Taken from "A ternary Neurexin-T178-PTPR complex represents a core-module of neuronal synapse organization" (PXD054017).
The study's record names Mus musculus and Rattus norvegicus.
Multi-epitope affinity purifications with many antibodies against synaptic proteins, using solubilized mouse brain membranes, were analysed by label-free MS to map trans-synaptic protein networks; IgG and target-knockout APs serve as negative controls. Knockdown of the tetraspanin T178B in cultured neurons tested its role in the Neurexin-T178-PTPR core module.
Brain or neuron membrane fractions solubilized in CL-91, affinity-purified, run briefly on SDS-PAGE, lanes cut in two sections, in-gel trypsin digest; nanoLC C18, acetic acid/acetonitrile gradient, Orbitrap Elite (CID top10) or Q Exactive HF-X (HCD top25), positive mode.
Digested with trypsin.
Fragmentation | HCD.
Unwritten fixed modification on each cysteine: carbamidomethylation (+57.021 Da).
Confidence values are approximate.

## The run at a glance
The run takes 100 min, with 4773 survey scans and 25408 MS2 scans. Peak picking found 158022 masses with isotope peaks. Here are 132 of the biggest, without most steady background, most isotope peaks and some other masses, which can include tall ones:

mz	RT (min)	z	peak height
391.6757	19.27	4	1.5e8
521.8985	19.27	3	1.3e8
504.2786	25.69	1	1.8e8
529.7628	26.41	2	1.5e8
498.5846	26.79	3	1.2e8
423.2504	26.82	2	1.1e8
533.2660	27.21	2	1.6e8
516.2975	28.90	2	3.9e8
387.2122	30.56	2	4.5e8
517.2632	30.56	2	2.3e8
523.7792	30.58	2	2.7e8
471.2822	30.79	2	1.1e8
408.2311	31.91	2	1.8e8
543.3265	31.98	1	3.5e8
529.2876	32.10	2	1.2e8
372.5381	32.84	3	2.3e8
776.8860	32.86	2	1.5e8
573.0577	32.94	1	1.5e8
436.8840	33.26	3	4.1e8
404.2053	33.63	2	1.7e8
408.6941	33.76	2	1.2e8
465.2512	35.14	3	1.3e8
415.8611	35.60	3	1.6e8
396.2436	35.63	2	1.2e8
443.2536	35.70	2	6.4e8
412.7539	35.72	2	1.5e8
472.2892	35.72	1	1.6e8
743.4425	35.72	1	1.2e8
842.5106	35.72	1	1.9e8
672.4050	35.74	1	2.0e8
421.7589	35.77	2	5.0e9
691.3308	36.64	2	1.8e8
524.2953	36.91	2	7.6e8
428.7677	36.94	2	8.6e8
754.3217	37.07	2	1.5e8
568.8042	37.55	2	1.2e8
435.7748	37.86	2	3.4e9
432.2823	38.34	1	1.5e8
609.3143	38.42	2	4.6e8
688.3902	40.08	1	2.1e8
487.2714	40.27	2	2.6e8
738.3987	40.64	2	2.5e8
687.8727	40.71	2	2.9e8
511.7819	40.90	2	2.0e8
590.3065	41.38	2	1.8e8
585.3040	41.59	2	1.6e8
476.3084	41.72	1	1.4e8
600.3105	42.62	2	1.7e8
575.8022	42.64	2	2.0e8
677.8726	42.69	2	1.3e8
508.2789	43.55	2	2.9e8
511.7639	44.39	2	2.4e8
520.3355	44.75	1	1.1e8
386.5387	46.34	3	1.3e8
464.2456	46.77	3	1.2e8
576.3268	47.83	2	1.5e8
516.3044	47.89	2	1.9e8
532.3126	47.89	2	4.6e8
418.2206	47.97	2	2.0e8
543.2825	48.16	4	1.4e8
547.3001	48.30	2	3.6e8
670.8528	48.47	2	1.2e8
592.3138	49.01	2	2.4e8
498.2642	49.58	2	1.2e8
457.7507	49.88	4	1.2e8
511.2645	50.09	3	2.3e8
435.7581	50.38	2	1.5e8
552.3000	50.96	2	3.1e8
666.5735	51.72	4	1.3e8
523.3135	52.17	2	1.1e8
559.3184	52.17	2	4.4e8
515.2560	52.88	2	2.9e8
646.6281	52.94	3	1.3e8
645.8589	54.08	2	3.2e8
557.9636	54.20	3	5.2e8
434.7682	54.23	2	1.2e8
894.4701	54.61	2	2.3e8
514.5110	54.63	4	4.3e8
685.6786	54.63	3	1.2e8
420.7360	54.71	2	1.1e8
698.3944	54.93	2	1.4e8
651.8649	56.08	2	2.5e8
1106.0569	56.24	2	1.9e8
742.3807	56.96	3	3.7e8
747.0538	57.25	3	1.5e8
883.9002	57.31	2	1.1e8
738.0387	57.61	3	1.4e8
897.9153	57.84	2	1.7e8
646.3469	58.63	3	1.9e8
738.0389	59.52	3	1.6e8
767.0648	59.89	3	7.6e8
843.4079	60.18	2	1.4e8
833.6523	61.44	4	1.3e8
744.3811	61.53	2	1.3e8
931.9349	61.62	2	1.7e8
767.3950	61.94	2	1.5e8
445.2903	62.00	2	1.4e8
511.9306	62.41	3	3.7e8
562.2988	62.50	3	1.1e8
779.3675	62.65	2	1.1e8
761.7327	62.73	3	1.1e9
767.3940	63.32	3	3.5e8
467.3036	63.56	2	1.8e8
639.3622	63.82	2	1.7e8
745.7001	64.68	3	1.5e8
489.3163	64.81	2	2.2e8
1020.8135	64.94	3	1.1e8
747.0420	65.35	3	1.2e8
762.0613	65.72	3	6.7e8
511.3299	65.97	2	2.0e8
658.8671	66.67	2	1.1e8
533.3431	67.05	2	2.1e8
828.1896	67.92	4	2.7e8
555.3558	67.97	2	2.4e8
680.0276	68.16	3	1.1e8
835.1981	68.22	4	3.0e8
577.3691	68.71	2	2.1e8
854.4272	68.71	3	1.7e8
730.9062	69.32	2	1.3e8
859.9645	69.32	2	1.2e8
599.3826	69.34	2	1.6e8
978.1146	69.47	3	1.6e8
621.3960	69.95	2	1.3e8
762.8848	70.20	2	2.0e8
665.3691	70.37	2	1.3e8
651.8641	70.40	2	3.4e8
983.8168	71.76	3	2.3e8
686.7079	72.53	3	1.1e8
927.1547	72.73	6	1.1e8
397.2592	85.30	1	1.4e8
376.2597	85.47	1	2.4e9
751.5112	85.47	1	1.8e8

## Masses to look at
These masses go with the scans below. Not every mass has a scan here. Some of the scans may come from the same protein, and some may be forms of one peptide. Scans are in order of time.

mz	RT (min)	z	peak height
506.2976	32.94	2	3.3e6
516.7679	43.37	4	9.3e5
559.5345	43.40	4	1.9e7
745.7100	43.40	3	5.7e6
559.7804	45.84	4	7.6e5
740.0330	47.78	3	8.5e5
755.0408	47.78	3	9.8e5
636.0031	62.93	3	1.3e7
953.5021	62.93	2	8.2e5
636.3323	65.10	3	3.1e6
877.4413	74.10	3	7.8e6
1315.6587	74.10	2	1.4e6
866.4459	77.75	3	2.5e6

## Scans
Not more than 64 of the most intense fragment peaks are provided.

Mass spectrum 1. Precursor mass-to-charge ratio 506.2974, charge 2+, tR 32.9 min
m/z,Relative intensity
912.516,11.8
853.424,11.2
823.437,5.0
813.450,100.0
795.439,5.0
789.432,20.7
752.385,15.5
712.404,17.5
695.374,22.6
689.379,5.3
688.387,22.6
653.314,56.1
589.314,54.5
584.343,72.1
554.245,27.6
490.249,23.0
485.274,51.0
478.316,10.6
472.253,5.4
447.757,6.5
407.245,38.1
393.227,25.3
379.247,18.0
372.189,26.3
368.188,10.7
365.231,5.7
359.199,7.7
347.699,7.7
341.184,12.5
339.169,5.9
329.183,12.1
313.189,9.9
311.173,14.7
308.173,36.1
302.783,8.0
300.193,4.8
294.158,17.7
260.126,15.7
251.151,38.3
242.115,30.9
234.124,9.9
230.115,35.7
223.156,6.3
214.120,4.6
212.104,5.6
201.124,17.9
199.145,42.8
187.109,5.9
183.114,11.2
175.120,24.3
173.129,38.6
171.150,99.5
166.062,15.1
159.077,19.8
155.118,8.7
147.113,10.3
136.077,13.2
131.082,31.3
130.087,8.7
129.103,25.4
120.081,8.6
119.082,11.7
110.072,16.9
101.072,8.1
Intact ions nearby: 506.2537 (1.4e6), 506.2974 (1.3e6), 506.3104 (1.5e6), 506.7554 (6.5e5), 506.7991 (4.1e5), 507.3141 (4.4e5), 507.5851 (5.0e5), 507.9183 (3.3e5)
Annotation:
147.11 y1
372.19 y4
485.27 y5
584.34 y6
712.40 y7
813.45 y8
912.52 y9
199.15 b2
300.19 b3
129.10 y1-H2O
130.09 y1-NH3
201.12 y2-NH3
695.37 y7-NH3
795.44 y8-H2O
447.76 y9-H2O++
171.15 a2
311.17 internal VTQ-H2O
329.18 internal VTQ
339.17 internal IN[Ammonia-loss]GA
101.07 Imm-Q
ID: VVTQVIN[Ammonia-loss]GAK [0.55]; other [0.45]

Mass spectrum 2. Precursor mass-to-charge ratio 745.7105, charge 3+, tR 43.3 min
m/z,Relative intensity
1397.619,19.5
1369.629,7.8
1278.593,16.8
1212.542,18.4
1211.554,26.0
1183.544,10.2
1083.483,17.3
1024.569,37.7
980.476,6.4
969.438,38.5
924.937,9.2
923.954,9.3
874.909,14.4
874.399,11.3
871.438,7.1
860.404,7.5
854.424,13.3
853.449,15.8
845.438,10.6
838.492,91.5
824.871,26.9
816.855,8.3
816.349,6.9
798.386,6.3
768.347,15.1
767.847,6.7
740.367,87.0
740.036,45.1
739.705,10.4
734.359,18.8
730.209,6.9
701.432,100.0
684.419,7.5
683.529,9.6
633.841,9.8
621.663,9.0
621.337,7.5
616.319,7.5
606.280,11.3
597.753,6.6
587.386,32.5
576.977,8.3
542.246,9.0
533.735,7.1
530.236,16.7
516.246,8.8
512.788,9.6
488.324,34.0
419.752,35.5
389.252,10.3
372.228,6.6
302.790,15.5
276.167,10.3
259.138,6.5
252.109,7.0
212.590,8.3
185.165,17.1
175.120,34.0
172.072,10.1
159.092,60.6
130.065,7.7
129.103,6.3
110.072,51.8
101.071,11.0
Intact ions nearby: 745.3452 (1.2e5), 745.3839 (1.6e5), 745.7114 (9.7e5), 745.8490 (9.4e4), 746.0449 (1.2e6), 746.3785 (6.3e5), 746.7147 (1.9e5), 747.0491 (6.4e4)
Annotation:
175.12 y1
276.17 y2
389.25 y3
488.32 y4
587.39 y5
701.43 y6
838.49 y7
419.75 y7++
1024.57 y8
512.79 y8++
633.84 y10++
853.45 y14++
172.07 b2
530.24 b5
740.37 b7
854.42 b8
969.44 b9
1083.48 b10
542.25 b10++
1211.55 b11
606.28 b11++
1397.62 b12
767.85 b13++
824.87 b14++
874.40 b15++
980.48 b17++
259.14 y2-NH3
372.23 y3-NH3
533.74 b10-NH3++
597.75 b11-NH3++
816.35 b14-NH3++
1183.54 a11
1369.63 a12
739.71 precursor-H2O+++
740.04 precursor-NH3+++
252.11 internal HN
101.07 Imm-Q
110.07 Imm-H
159.09 Imm-W
816.86 b14-NH3++ isotope
ID: GNSDRPLNDNQWHNVVITR [0.99]

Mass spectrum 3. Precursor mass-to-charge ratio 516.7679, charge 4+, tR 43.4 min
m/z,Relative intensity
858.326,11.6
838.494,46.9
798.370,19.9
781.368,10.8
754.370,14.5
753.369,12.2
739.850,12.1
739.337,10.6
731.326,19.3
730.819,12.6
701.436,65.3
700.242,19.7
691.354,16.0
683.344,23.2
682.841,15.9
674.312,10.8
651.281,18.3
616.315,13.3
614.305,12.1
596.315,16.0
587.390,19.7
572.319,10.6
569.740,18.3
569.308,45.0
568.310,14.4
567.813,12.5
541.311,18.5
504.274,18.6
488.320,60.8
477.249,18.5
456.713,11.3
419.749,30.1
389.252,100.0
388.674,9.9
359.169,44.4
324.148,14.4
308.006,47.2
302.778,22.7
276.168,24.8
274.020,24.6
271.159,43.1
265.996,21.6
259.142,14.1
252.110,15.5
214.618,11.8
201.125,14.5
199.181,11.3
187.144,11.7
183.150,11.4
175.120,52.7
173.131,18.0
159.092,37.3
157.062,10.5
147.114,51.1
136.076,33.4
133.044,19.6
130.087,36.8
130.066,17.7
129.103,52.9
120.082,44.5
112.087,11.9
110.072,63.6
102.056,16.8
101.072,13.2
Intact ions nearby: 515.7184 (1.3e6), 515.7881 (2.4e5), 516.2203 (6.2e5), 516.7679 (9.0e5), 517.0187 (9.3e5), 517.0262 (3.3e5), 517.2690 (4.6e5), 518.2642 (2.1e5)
Compared with scan 2, the neutral mass is about 171.07 Da lighter. The two peak together, so the shorter may have broken off the longer in the ion source. Recurring here: scan 2's y1, y2, y3, y4, y5, y6, y7 and y7++. Moved by the same mass, divided by the ion's charge: scan 2's b5 to 359.17 (b3 here), b7 to 569.31 (b5 here), b8 to 683.34 (b6 here), b9 to 798.37 (b7 here), b10++ to 456.71 (b8++ here).
Annotation:
175.12 y1
276.17 y2
389.25 y3
488.32 y4
587.39 y5
701.44 y6
838.49 y7
419.75 y7++
691.35 y11++
359.17 b3
569.31 b5
683.34 b6
798.37 b7
456.71 b8++
739.34 b12++
259.14 y2-NH3
504.27 y8-NH3++
567.81 y9-H2O++
568.31 y9-NH3++
682.84 y11-NH3++
730.82 b12-NH3++
541.31 a5
252.11 internal HN
324.15 internal WH
101.07 Imm-Q
110.07 Imm-H
112.09 Imm-R-NH3
159.09 Imm-W
731.33 b12-NH3++ isotope
ID: SDRPLNDNQWHNVVITR [0.99]

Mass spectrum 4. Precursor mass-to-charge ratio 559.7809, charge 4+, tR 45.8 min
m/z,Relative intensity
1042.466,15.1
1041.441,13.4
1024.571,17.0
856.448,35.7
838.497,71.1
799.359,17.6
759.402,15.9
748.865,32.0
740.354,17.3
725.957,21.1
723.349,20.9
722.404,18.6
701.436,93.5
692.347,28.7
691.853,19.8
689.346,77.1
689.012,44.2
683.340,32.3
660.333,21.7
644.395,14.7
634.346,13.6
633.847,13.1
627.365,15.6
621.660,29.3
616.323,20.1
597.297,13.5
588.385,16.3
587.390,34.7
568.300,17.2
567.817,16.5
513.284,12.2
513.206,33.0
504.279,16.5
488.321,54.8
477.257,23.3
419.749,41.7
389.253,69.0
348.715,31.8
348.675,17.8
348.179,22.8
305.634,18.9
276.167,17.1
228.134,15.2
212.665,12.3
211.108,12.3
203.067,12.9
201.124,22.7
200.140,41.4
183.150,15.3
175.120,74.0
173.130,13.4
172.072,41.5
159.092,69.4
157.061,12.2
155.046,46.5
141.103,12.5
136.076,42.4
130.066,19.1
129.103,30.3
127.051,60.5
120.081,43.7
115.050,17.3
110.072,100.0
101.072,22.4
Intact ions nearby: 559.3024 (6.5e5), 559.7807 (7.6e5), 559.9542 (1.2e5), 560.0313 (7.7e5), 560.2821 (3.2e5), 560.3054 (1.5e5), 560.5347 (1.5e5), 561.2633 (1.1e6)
Annotation:
175.12 y1
276.17 y2
389.25 y3
488.32 y4
587.39 y5
701.44 y6
838.50 y7
419.75 y7++
1024.57 y8
633.85 y10++
748.87 y12++
621.66 y15+++
689.01 y17+++
172.07 b2
504.28 y8-NH3++
567.82 y9-H2O++
568.30 y9-NH3++
740.35 y12-NH3++
155.05 b2-NH3
513.21 b5-NH3
305.63 b6-NH3++
723.35 b7-NH3
203.07 internal SD
101.07 Imm-Q
110.07 Imm-H
159.09 Imm-W
634.35 y10++ isotope
689.35 y17+++ isotope
ID: GNSDRPLN[Deamidated]DNQWHNVVITR [0.45]; GNSDRPLNDN[Deamidated]QWHNVVITR [0.30]; GNSDRPLNDNQ[Deamidated]WHNVVITR [0.15]
Positional isomers that this scan does not fully resolve.

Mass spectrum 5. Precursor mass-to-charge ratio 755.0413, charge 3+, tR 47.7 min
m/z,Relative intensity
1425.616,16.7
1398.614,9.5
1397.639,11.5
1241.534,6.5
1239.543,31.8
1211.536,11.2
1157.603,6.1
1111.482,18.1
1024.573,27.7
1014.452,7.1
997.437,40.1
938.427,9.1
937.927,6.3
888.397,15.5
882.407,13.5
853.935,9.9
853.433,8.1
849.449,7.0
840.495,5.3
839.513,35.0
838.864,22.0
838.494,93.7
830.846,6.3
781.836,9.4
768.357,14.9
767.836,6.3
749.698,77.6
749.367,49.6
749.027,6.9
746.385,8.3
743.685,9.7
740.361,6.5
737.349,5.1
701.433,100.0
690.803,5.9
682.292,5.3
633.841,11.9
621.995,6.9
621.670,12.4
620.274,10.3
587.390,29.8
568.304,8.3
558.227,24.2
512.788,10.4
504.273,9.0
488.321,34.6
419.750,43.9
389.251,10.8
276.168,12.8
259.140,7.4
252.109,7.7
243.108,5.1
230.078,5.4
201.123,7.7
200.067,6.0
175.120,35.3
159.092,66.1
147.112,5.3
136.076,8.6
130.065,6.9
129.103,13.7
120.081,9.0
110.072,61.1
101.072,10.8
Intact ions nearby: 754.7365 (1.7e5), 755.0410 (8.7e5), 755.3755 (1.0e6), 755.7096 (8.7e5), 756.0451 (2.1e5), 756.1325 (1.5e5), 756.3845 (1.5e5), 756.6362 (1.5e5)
Against scan 2, this peptide measures about 27.99 Da heavier. The peaks in common include that scan's y4, y5, y6, y7, y7++, y8, y8++ and y10++. Moved by the same mass: scan 2's b2 to 200.07, b5 to 558.23, b7 to 768.36, b8 to 882.41, b9 to 997.44.
Annotation:
175.12 y1
276.17 y2
389.25 y3
488.32 y4
587.39 y5
701.43 y6
838.49 y7
419.75 y7++
1024.57 y8
512.79 y8++
633.84 y10++
200.07 b2
558.23 b5
768.36 b7
882.41 b8
997.44 b9
1111.48 b10
1239.54 b11
620.27 b11++
1425.62 b12
781.84 b13++
838.86 b14++
888.40 b15++
937.93 b16++
259.14 y2-NH3
504.27 y8-NH3++
568.30 y9-NH3++
1211.54 a11
749.03 precursor-H2O+++
749.37 precursor-NH3+++
230.08 internal ND
243.11 internal NQ
252.11 internal HN
101.07 Imm-Q
110.07 Imm-H
159.09 Imm-W
749.70 precursor-NH3+++ isotope
938.43 b16++ isotope
ID: [Formyl]-GNSDRPLNDNQWHNVVITR [0.80]; other [0.20]

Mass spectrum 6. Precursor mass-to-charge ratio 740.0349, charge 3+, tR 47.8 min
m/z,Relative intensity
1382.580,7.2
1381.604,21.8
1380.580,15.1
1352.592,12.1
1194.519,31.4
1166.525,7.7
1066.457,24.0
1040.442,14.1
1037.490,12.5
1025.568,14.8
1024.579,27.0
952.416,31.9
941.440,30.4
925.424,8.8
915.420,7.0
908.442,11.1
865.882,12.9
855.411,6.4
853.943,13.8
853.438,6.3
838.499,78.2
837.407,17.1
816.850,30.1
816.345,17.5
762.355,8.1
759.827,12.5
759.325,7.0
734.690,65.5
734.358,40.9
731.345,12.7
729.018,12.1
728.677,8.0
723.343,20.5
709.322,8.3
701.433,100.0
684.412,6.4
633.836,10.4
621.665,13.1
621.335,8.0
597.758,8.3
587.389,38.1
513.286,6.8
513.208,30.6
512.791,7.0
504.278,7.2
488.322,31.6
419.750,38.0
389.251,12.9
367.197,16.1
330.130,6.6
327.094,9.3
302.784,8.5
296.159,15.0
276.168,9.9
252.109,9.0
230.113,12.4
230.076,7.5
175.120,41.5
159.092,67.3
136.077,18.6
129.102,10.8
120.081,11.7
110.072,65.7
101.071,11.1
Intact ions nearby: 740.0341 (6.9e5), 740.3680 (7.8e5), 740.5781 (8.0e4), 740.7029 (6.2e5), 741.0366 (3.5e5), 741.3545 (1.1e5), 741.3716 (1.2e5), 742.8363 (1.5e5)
Compared with scan 2, this peptide measures about 17.03 Da lighter. Shared peaks include scan 2's y5, y6, y7, y7++, y8, y8++, y10++ and y14++. Shifted by that mass: scan 2's b5 to 513.21, b7 to 723.34, b9 to 952.42, b10 to 1066.46, b11 to 1194.52.
Annotation:
175.12 y1
276.17 y2
389.25 y3
488.32 y4
587.39 y5
701.43 y6
838.50 y7
419.75 y7++
1024.58 y8
512.79 y8++
633.84 y10++
853.44 y14++
513.21 b5
723.34 b7
952.42 b9
1066.46 b10
1194.52 b11
597.76 b11++
1380.58 b12
759.33 b13++
816.35 b14++
865.88 b15++
915.42 b16++
684.41 y6-NH3
504.28 y8-NH3++
1166.53 a11
734.36 precursor-NH3+++
230.08 internal ND
252.11 internal HN
101.07 Imm-Q
110.07 Imm-H
159.09 Imm-W
734.69 precursor-NH3+++ isotope
759.83 b13++ isotope
816.85 b14++ isotope
ID: GN[Ammonia-loss]SDRPLNDNQWHNVVITR [0.70]; other [0.30]

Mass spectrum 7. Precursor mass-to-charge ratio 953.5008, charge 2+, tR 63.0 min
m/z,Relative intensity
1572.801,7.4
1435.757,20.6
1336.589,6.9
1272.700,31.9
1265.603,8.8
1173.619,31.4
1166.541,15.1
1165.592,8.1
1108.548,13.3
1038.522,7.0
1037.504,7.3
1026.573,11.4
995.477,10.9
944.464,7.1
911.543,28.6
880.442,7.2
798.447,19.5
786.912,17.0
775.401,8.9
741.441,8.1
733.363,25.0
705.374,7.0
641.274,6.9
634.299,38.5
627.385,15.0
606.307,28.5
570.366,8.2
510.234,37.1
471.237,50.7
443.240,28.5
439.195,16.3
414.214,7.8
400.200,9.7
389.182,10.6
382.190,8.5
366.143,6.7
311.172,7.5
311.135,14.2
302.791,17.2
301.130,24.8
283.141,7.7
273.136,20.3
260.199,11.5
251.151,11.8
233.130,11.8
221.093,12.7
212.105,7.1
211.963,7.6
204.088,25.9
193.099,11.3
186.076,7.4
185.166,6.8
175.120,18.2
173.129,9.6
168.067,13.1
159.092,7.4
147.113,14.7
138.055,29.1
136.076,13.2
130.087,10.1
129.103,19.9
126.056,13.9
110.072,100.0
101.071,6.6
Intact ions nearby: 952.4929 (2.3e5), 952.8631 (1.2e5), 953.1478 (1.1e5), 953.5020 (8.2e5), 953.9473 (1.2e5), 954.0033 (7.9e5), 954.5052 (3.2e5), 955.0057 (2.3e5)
Annotation:
147.11 y1
260.20 y2
570.37 y5
627.39 y6
798.45 y8
911.54 y9
1026.57 y10
1173.62 y11
1272.70 y12
1435.76 y13
1572.80 y14
786.91 y14++
221.09 b2
471.24 b4
634.30 b5
733.36 b6
880.44 b7
995.48 b8
1108.55 b9
129.10 y1-H2O
130.09 y1-NH3
193.10 a2
443.24 a4
606.31 a5
705.37 a6
212.11 internal PN
251.15 internal IH
273.14 internal HY-CO
301.13 internal HY
311.17 internal PNV
400.20 internal HYV
414.21 internal YIH
110.07 Imm-H
136.08 Imm-Y
ID: GYIHYVFDLGNGPNVIK [0.99]

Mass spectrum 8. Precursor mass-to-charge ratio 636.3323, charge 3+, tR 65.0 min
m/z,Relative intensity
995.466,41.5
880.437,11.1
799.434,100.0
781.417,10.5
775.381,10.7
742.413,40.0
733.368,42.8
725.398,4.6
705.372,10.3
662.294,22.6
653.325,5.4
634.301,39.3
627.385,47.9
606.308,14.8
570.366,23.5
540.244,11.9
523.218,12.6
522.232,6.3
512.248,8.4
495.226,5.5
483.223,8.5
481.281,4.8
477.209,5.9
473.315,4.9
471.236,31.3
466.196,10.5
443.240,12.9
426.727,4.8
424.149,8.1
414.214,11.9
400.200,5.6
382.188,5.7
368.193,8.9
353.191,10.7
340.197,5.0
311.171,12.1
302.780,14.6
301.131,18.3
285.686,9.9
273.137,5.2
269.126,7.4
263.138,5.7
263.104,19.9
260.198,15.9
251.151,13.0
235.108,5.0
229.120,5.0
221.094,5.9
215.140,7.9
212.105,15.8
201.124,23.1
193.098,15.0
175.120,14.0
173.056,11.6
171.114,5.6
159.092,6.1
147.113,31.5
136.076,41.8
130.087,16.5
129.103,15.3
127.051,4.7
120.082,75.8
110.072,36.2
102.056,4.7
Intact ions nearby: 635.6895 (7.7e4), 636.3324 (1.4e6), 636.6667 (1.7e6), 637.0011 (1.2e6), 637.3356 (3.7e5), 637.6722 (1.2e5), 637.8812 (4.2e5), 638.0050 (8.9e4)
Relative to scan 7, the neutral mass is about 0.99 Da heavier. The peaks in common include that scan's b5, b6, b7, b8, y1, y2, y5 and y6. Moved by the same mass: scan 7's y8 to 799.43.
Annotation:
147.11 y1
260.20 y2
473.32 y4
570.37 y5
285.69 y5++
627.39 y6
742.41 y7
799.43 y8
221.09 b2
471.24 b4
634.30 b5
733.37 b6
880.44 b7
995.47 b8
129.10 y1-H2O
130.09 y1-NH3
193.10 a2
443.24 a4
606.31 a5
705.37 a6
171.11 internal LG
173.06 internal GN[Deamidated]
201.12 internal DL-CO
212.11 internal PN
229.12 internal DL
235.11 internal FD-CO
251.15 internal IH
263.10 internal FD
263.14 internal YV
269.13 internal GPN
273.14 internal HY-CO
301.13 internal HY
311.17 internal PNV
368.19 internal GPNV
400.20 internal HYV
414.21 internal YIH
110.07 Imm-H
120.08 Imm-F
136.08 Imm-Y
ID: GYIHYVFDLGN[Deamidated]GPNVIK [0.99]

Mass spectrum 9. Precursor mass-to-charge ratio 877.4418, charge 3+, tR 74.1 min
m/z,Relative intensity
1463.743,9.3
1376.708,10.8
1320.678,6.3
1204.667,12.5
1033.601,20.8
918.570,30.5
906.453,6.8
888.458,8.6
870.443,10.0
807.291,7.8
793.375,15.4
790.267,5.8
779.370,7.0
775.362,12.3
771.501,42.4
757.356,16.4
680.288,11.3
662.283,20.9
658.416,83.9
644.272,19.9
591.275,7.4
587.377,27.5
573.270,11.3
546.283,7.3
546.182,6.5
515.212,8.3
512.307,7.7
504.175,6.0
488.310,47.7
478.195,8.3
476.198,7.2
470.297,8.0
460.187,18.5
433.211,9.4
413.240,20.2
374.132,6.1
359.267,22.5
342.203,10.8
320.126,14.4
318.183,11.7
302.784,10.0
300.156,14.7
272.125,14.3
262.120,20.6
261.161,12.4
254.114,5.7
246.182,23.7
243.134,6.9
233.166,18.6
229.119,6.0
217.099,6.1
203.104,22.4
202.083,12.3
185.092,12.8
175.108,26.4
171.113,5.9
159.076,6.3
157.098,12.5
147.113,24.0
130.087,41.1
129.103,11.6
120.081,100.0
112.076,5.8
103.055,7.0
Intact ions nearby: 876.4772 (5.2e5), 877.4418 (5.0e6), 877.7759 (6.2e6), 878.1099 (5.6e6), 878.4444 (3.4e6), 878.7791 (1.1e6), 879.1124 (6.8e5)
Annotation:
147.11 y1
246.18 y2
359.27 y3
488.31 y4
587.38 y5
658.42 y6
771.50 y7
918.57 y8
1033.60 y9
1204.67 y11
1376.71 y13
1463.74 y14
203.10 b2
476.20 b5
680.29 b7
793.38 b8
906.45 b9
129.10 y1-H2O
130.09 y1-NH3
470.30 y4-H2O
185.09 b2-H2O
272.13 b3-H2O
515.21 b6-H2O
662.28 b7-H2O
775.36 b8-H2O
888.46 b9-H2O
175.11 a2
159.08 internal SA
171.11 internal AV
202.08 internal NS
229.12 internal VE
233.17 internal FI-CO
243.13 internal EL
261.16 internal FI
262.12 internal FN
300.16 internal AVE
318.18 internal GFI
320.13 internal DGF
342.20 internal VEL
374.13 internal NSGD
413.24 internal IAVE
433.21 internal DGFI
120.08 Imm-F
ID: TTSADGFILFNSGDGNDFIAVELVK [0.99]

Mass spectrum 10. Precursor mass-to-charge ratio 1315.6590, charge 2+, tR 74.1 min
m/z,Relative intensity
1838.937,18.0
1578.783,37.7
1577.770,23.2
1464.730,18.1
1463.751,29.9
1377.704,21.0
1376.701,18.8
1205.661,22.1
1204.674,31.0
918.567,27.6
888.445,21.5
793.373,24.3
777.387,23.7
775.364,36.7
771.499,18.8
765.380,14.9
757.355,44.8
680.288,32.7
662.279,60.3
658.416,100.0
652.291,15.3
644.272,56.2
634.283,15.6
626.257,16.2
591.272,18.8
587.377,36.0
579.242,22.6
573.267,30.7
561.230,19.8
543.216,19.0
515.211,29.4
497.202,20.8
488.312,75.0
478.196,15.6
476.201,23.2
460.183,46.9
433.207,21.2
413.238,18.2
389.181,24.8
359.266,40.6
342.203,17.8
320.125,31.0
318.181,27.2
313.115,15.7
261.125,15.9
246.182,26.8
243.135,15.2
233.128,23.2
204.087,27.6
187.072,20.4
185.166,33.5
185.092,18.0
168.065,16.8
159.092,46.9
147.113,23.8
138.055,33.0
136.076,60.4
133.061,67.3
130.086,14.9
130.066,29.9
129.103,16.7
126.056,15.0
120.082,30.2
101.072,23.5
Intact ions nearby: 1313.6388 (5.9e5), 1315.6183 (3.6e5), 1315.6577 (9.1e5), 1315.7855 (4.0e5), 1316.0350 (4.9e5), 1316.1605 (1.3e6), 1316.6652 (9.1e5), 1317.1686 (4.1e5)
The same neutral mass as scan 9, at another charge and at about the same time. Recurring here: scan 9's y4, y5, y6, y7, y8, y11, y13 and y14.
Annotation:
147.11 y1
246.18 y2
359.27 y3
488.31 y4
587.38 y5
658.42 y6
771.50 y7
918.57 y8
1204.67 y11
1376.70 y13
1463.75 y14
1577.77 y15
476.20 b5
680.29 b7
793.37 b8
129.10 y1-H2O
130.09 y1-NH3
185.09 b2-H2O
515.21 b6-H2O
662.28 b7-H2O
775.36 b8-H2O
888.45 b9-H2O
652.29 a7
765.38 a8
187.07 internal AD
243.14 internal EL
318.18 internal GFI
320.13 internal DGF
342.20 internal VEL
413.24 internal IAVE
433.21 internal DGFI
120.08 Imm-F
1377.70 y13 isotope
1578.78 y15 isotope
ID: TTSADGFILFNSGDGNDFIAVELVK [0.99]

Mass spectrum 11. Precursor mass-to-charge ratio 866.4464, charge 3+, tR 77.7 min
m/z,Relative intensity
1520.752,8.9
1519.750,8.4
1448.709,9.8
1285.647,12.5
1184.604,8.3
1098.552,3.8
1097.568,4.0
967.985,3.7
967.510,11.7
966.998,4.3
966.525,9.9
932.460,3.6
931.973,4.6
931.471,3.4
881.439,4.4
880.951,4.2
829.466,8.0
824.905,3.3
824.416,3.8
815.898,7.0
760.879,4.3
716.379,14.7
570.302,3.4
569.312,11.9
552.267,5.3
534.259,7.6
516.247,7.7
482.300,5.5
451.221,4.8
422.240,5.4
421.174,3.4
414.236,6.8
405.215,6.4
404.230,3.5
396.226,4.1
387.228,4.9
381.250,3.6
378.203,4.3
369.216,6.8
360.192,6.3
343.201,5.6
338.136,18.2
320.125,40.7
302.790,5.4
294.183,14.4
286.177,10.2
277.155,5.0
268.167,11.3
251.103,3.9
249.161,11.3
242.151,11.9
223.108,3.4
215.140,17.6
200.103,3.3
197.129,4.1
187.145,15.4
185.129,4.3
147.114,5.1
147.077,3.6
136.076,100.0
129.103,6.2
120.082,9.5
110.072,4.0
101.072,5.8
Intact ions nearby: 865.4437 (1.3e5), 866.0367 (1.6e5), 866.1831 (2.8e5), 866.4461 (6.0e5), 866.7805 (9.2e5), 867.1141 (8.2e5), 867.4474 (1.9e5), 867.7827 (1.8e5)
Annotation:
147.11 y1
294.18 y2
422.24 y3
569.31 y4
716.38 y5
829.47 y6
966.53 y7
1097.57 y8
1184.60 y9
1285.65 y10
1448.71 y11
1519.75 y12
880.95 y14++
931.47 y15++
967.00 y16++
338.14 b3
451.22 b4
552.27 b5
129.10 y1-H2O
277.16 y2-NH3
404.23 y3-H2O
405.22 y3-NH3
815.90 y13-NH3++
320.13 b3-H2O
534.26 b5-H2O
147.08 a2
185.13 internal LA
187.15 internal LT-CO
197.13 internal LT-H2O
200.10 internal QA
215.14 internal LT
223.11 internal SY-CO
242.15 internal LQ
251.10 internal SY
268.17 internal TLA-H2O
286.18 internal TLA
343.20 internal TLQ
360.19 internal YLT-H2O
378.20 internal YLT
387.23 internal TLAT
414.24 internal ATLQ
101.07 Imm-Q
110.07 Imm-H
120.08 Imm-F
136.08 Imm-Y
931.97 y15++ isotope
1520.75 y12 isotope
ID: SSYLTLATLQAYTSMHLFFQFK [0.99]

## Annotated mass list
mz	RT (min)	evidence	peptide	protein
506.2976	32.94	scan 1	VVTQVIN[Ammonia-loss]GAK (uncertain)	Nrxn3, if the peptide is right
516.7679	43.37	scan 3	SDRPLNDNQWHNVVITR	Nrxn3
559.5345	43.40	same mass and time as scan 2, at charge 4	GNSDRPLNDNQWHNVVITR	Nrxn3
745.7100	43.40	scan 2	GNSDRPLNDNQWHNVVITR	Nrxn3
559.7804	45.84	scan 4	GNSDRPLN[Deamidated]DNQWHNVVITR (site uncertain)	Nrxn3
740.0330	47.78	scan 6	GN[Ammonia-loss]SDRPLNDNQWHNVVITR (uncertain)	Nrxn3, if the peptide is right
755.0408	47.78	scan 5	[Formyl]-GNSDRPLNDNQWHNVVITR (uncertain)	Nrxn3, if the peptide is right
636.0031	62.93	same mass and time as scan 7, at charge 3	GYIHYVFDLGNGPNVIK	Nrxn3
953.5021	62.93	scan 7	GYIHYVFDLGNGPNVIK	Nrxn3
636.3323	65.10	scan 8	GYIHYVFDLGN[Deamidated]GPNVIK	Nrxn3
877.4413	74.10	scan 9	TTSADGFILFNSGDGNDFIAVELVK	Nrxn3
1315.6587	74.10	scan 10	TTSADGFILFNSGDGNDFIAVELVK	Nrxn3
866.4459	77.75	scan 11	SSYLTLATLQAYTSMHLFFQFK	Nrxn3

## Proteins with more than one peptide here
- Scans 2, 3, 4, 7, 8, 9, 10 and 11: 5 peptides of Neurexin-3 (Nrxn3, Q6P9K9, Mus musculus). These scans cover residues 879-961 of its 1571 residues. Scans 1, 5 and 6 may belong here too.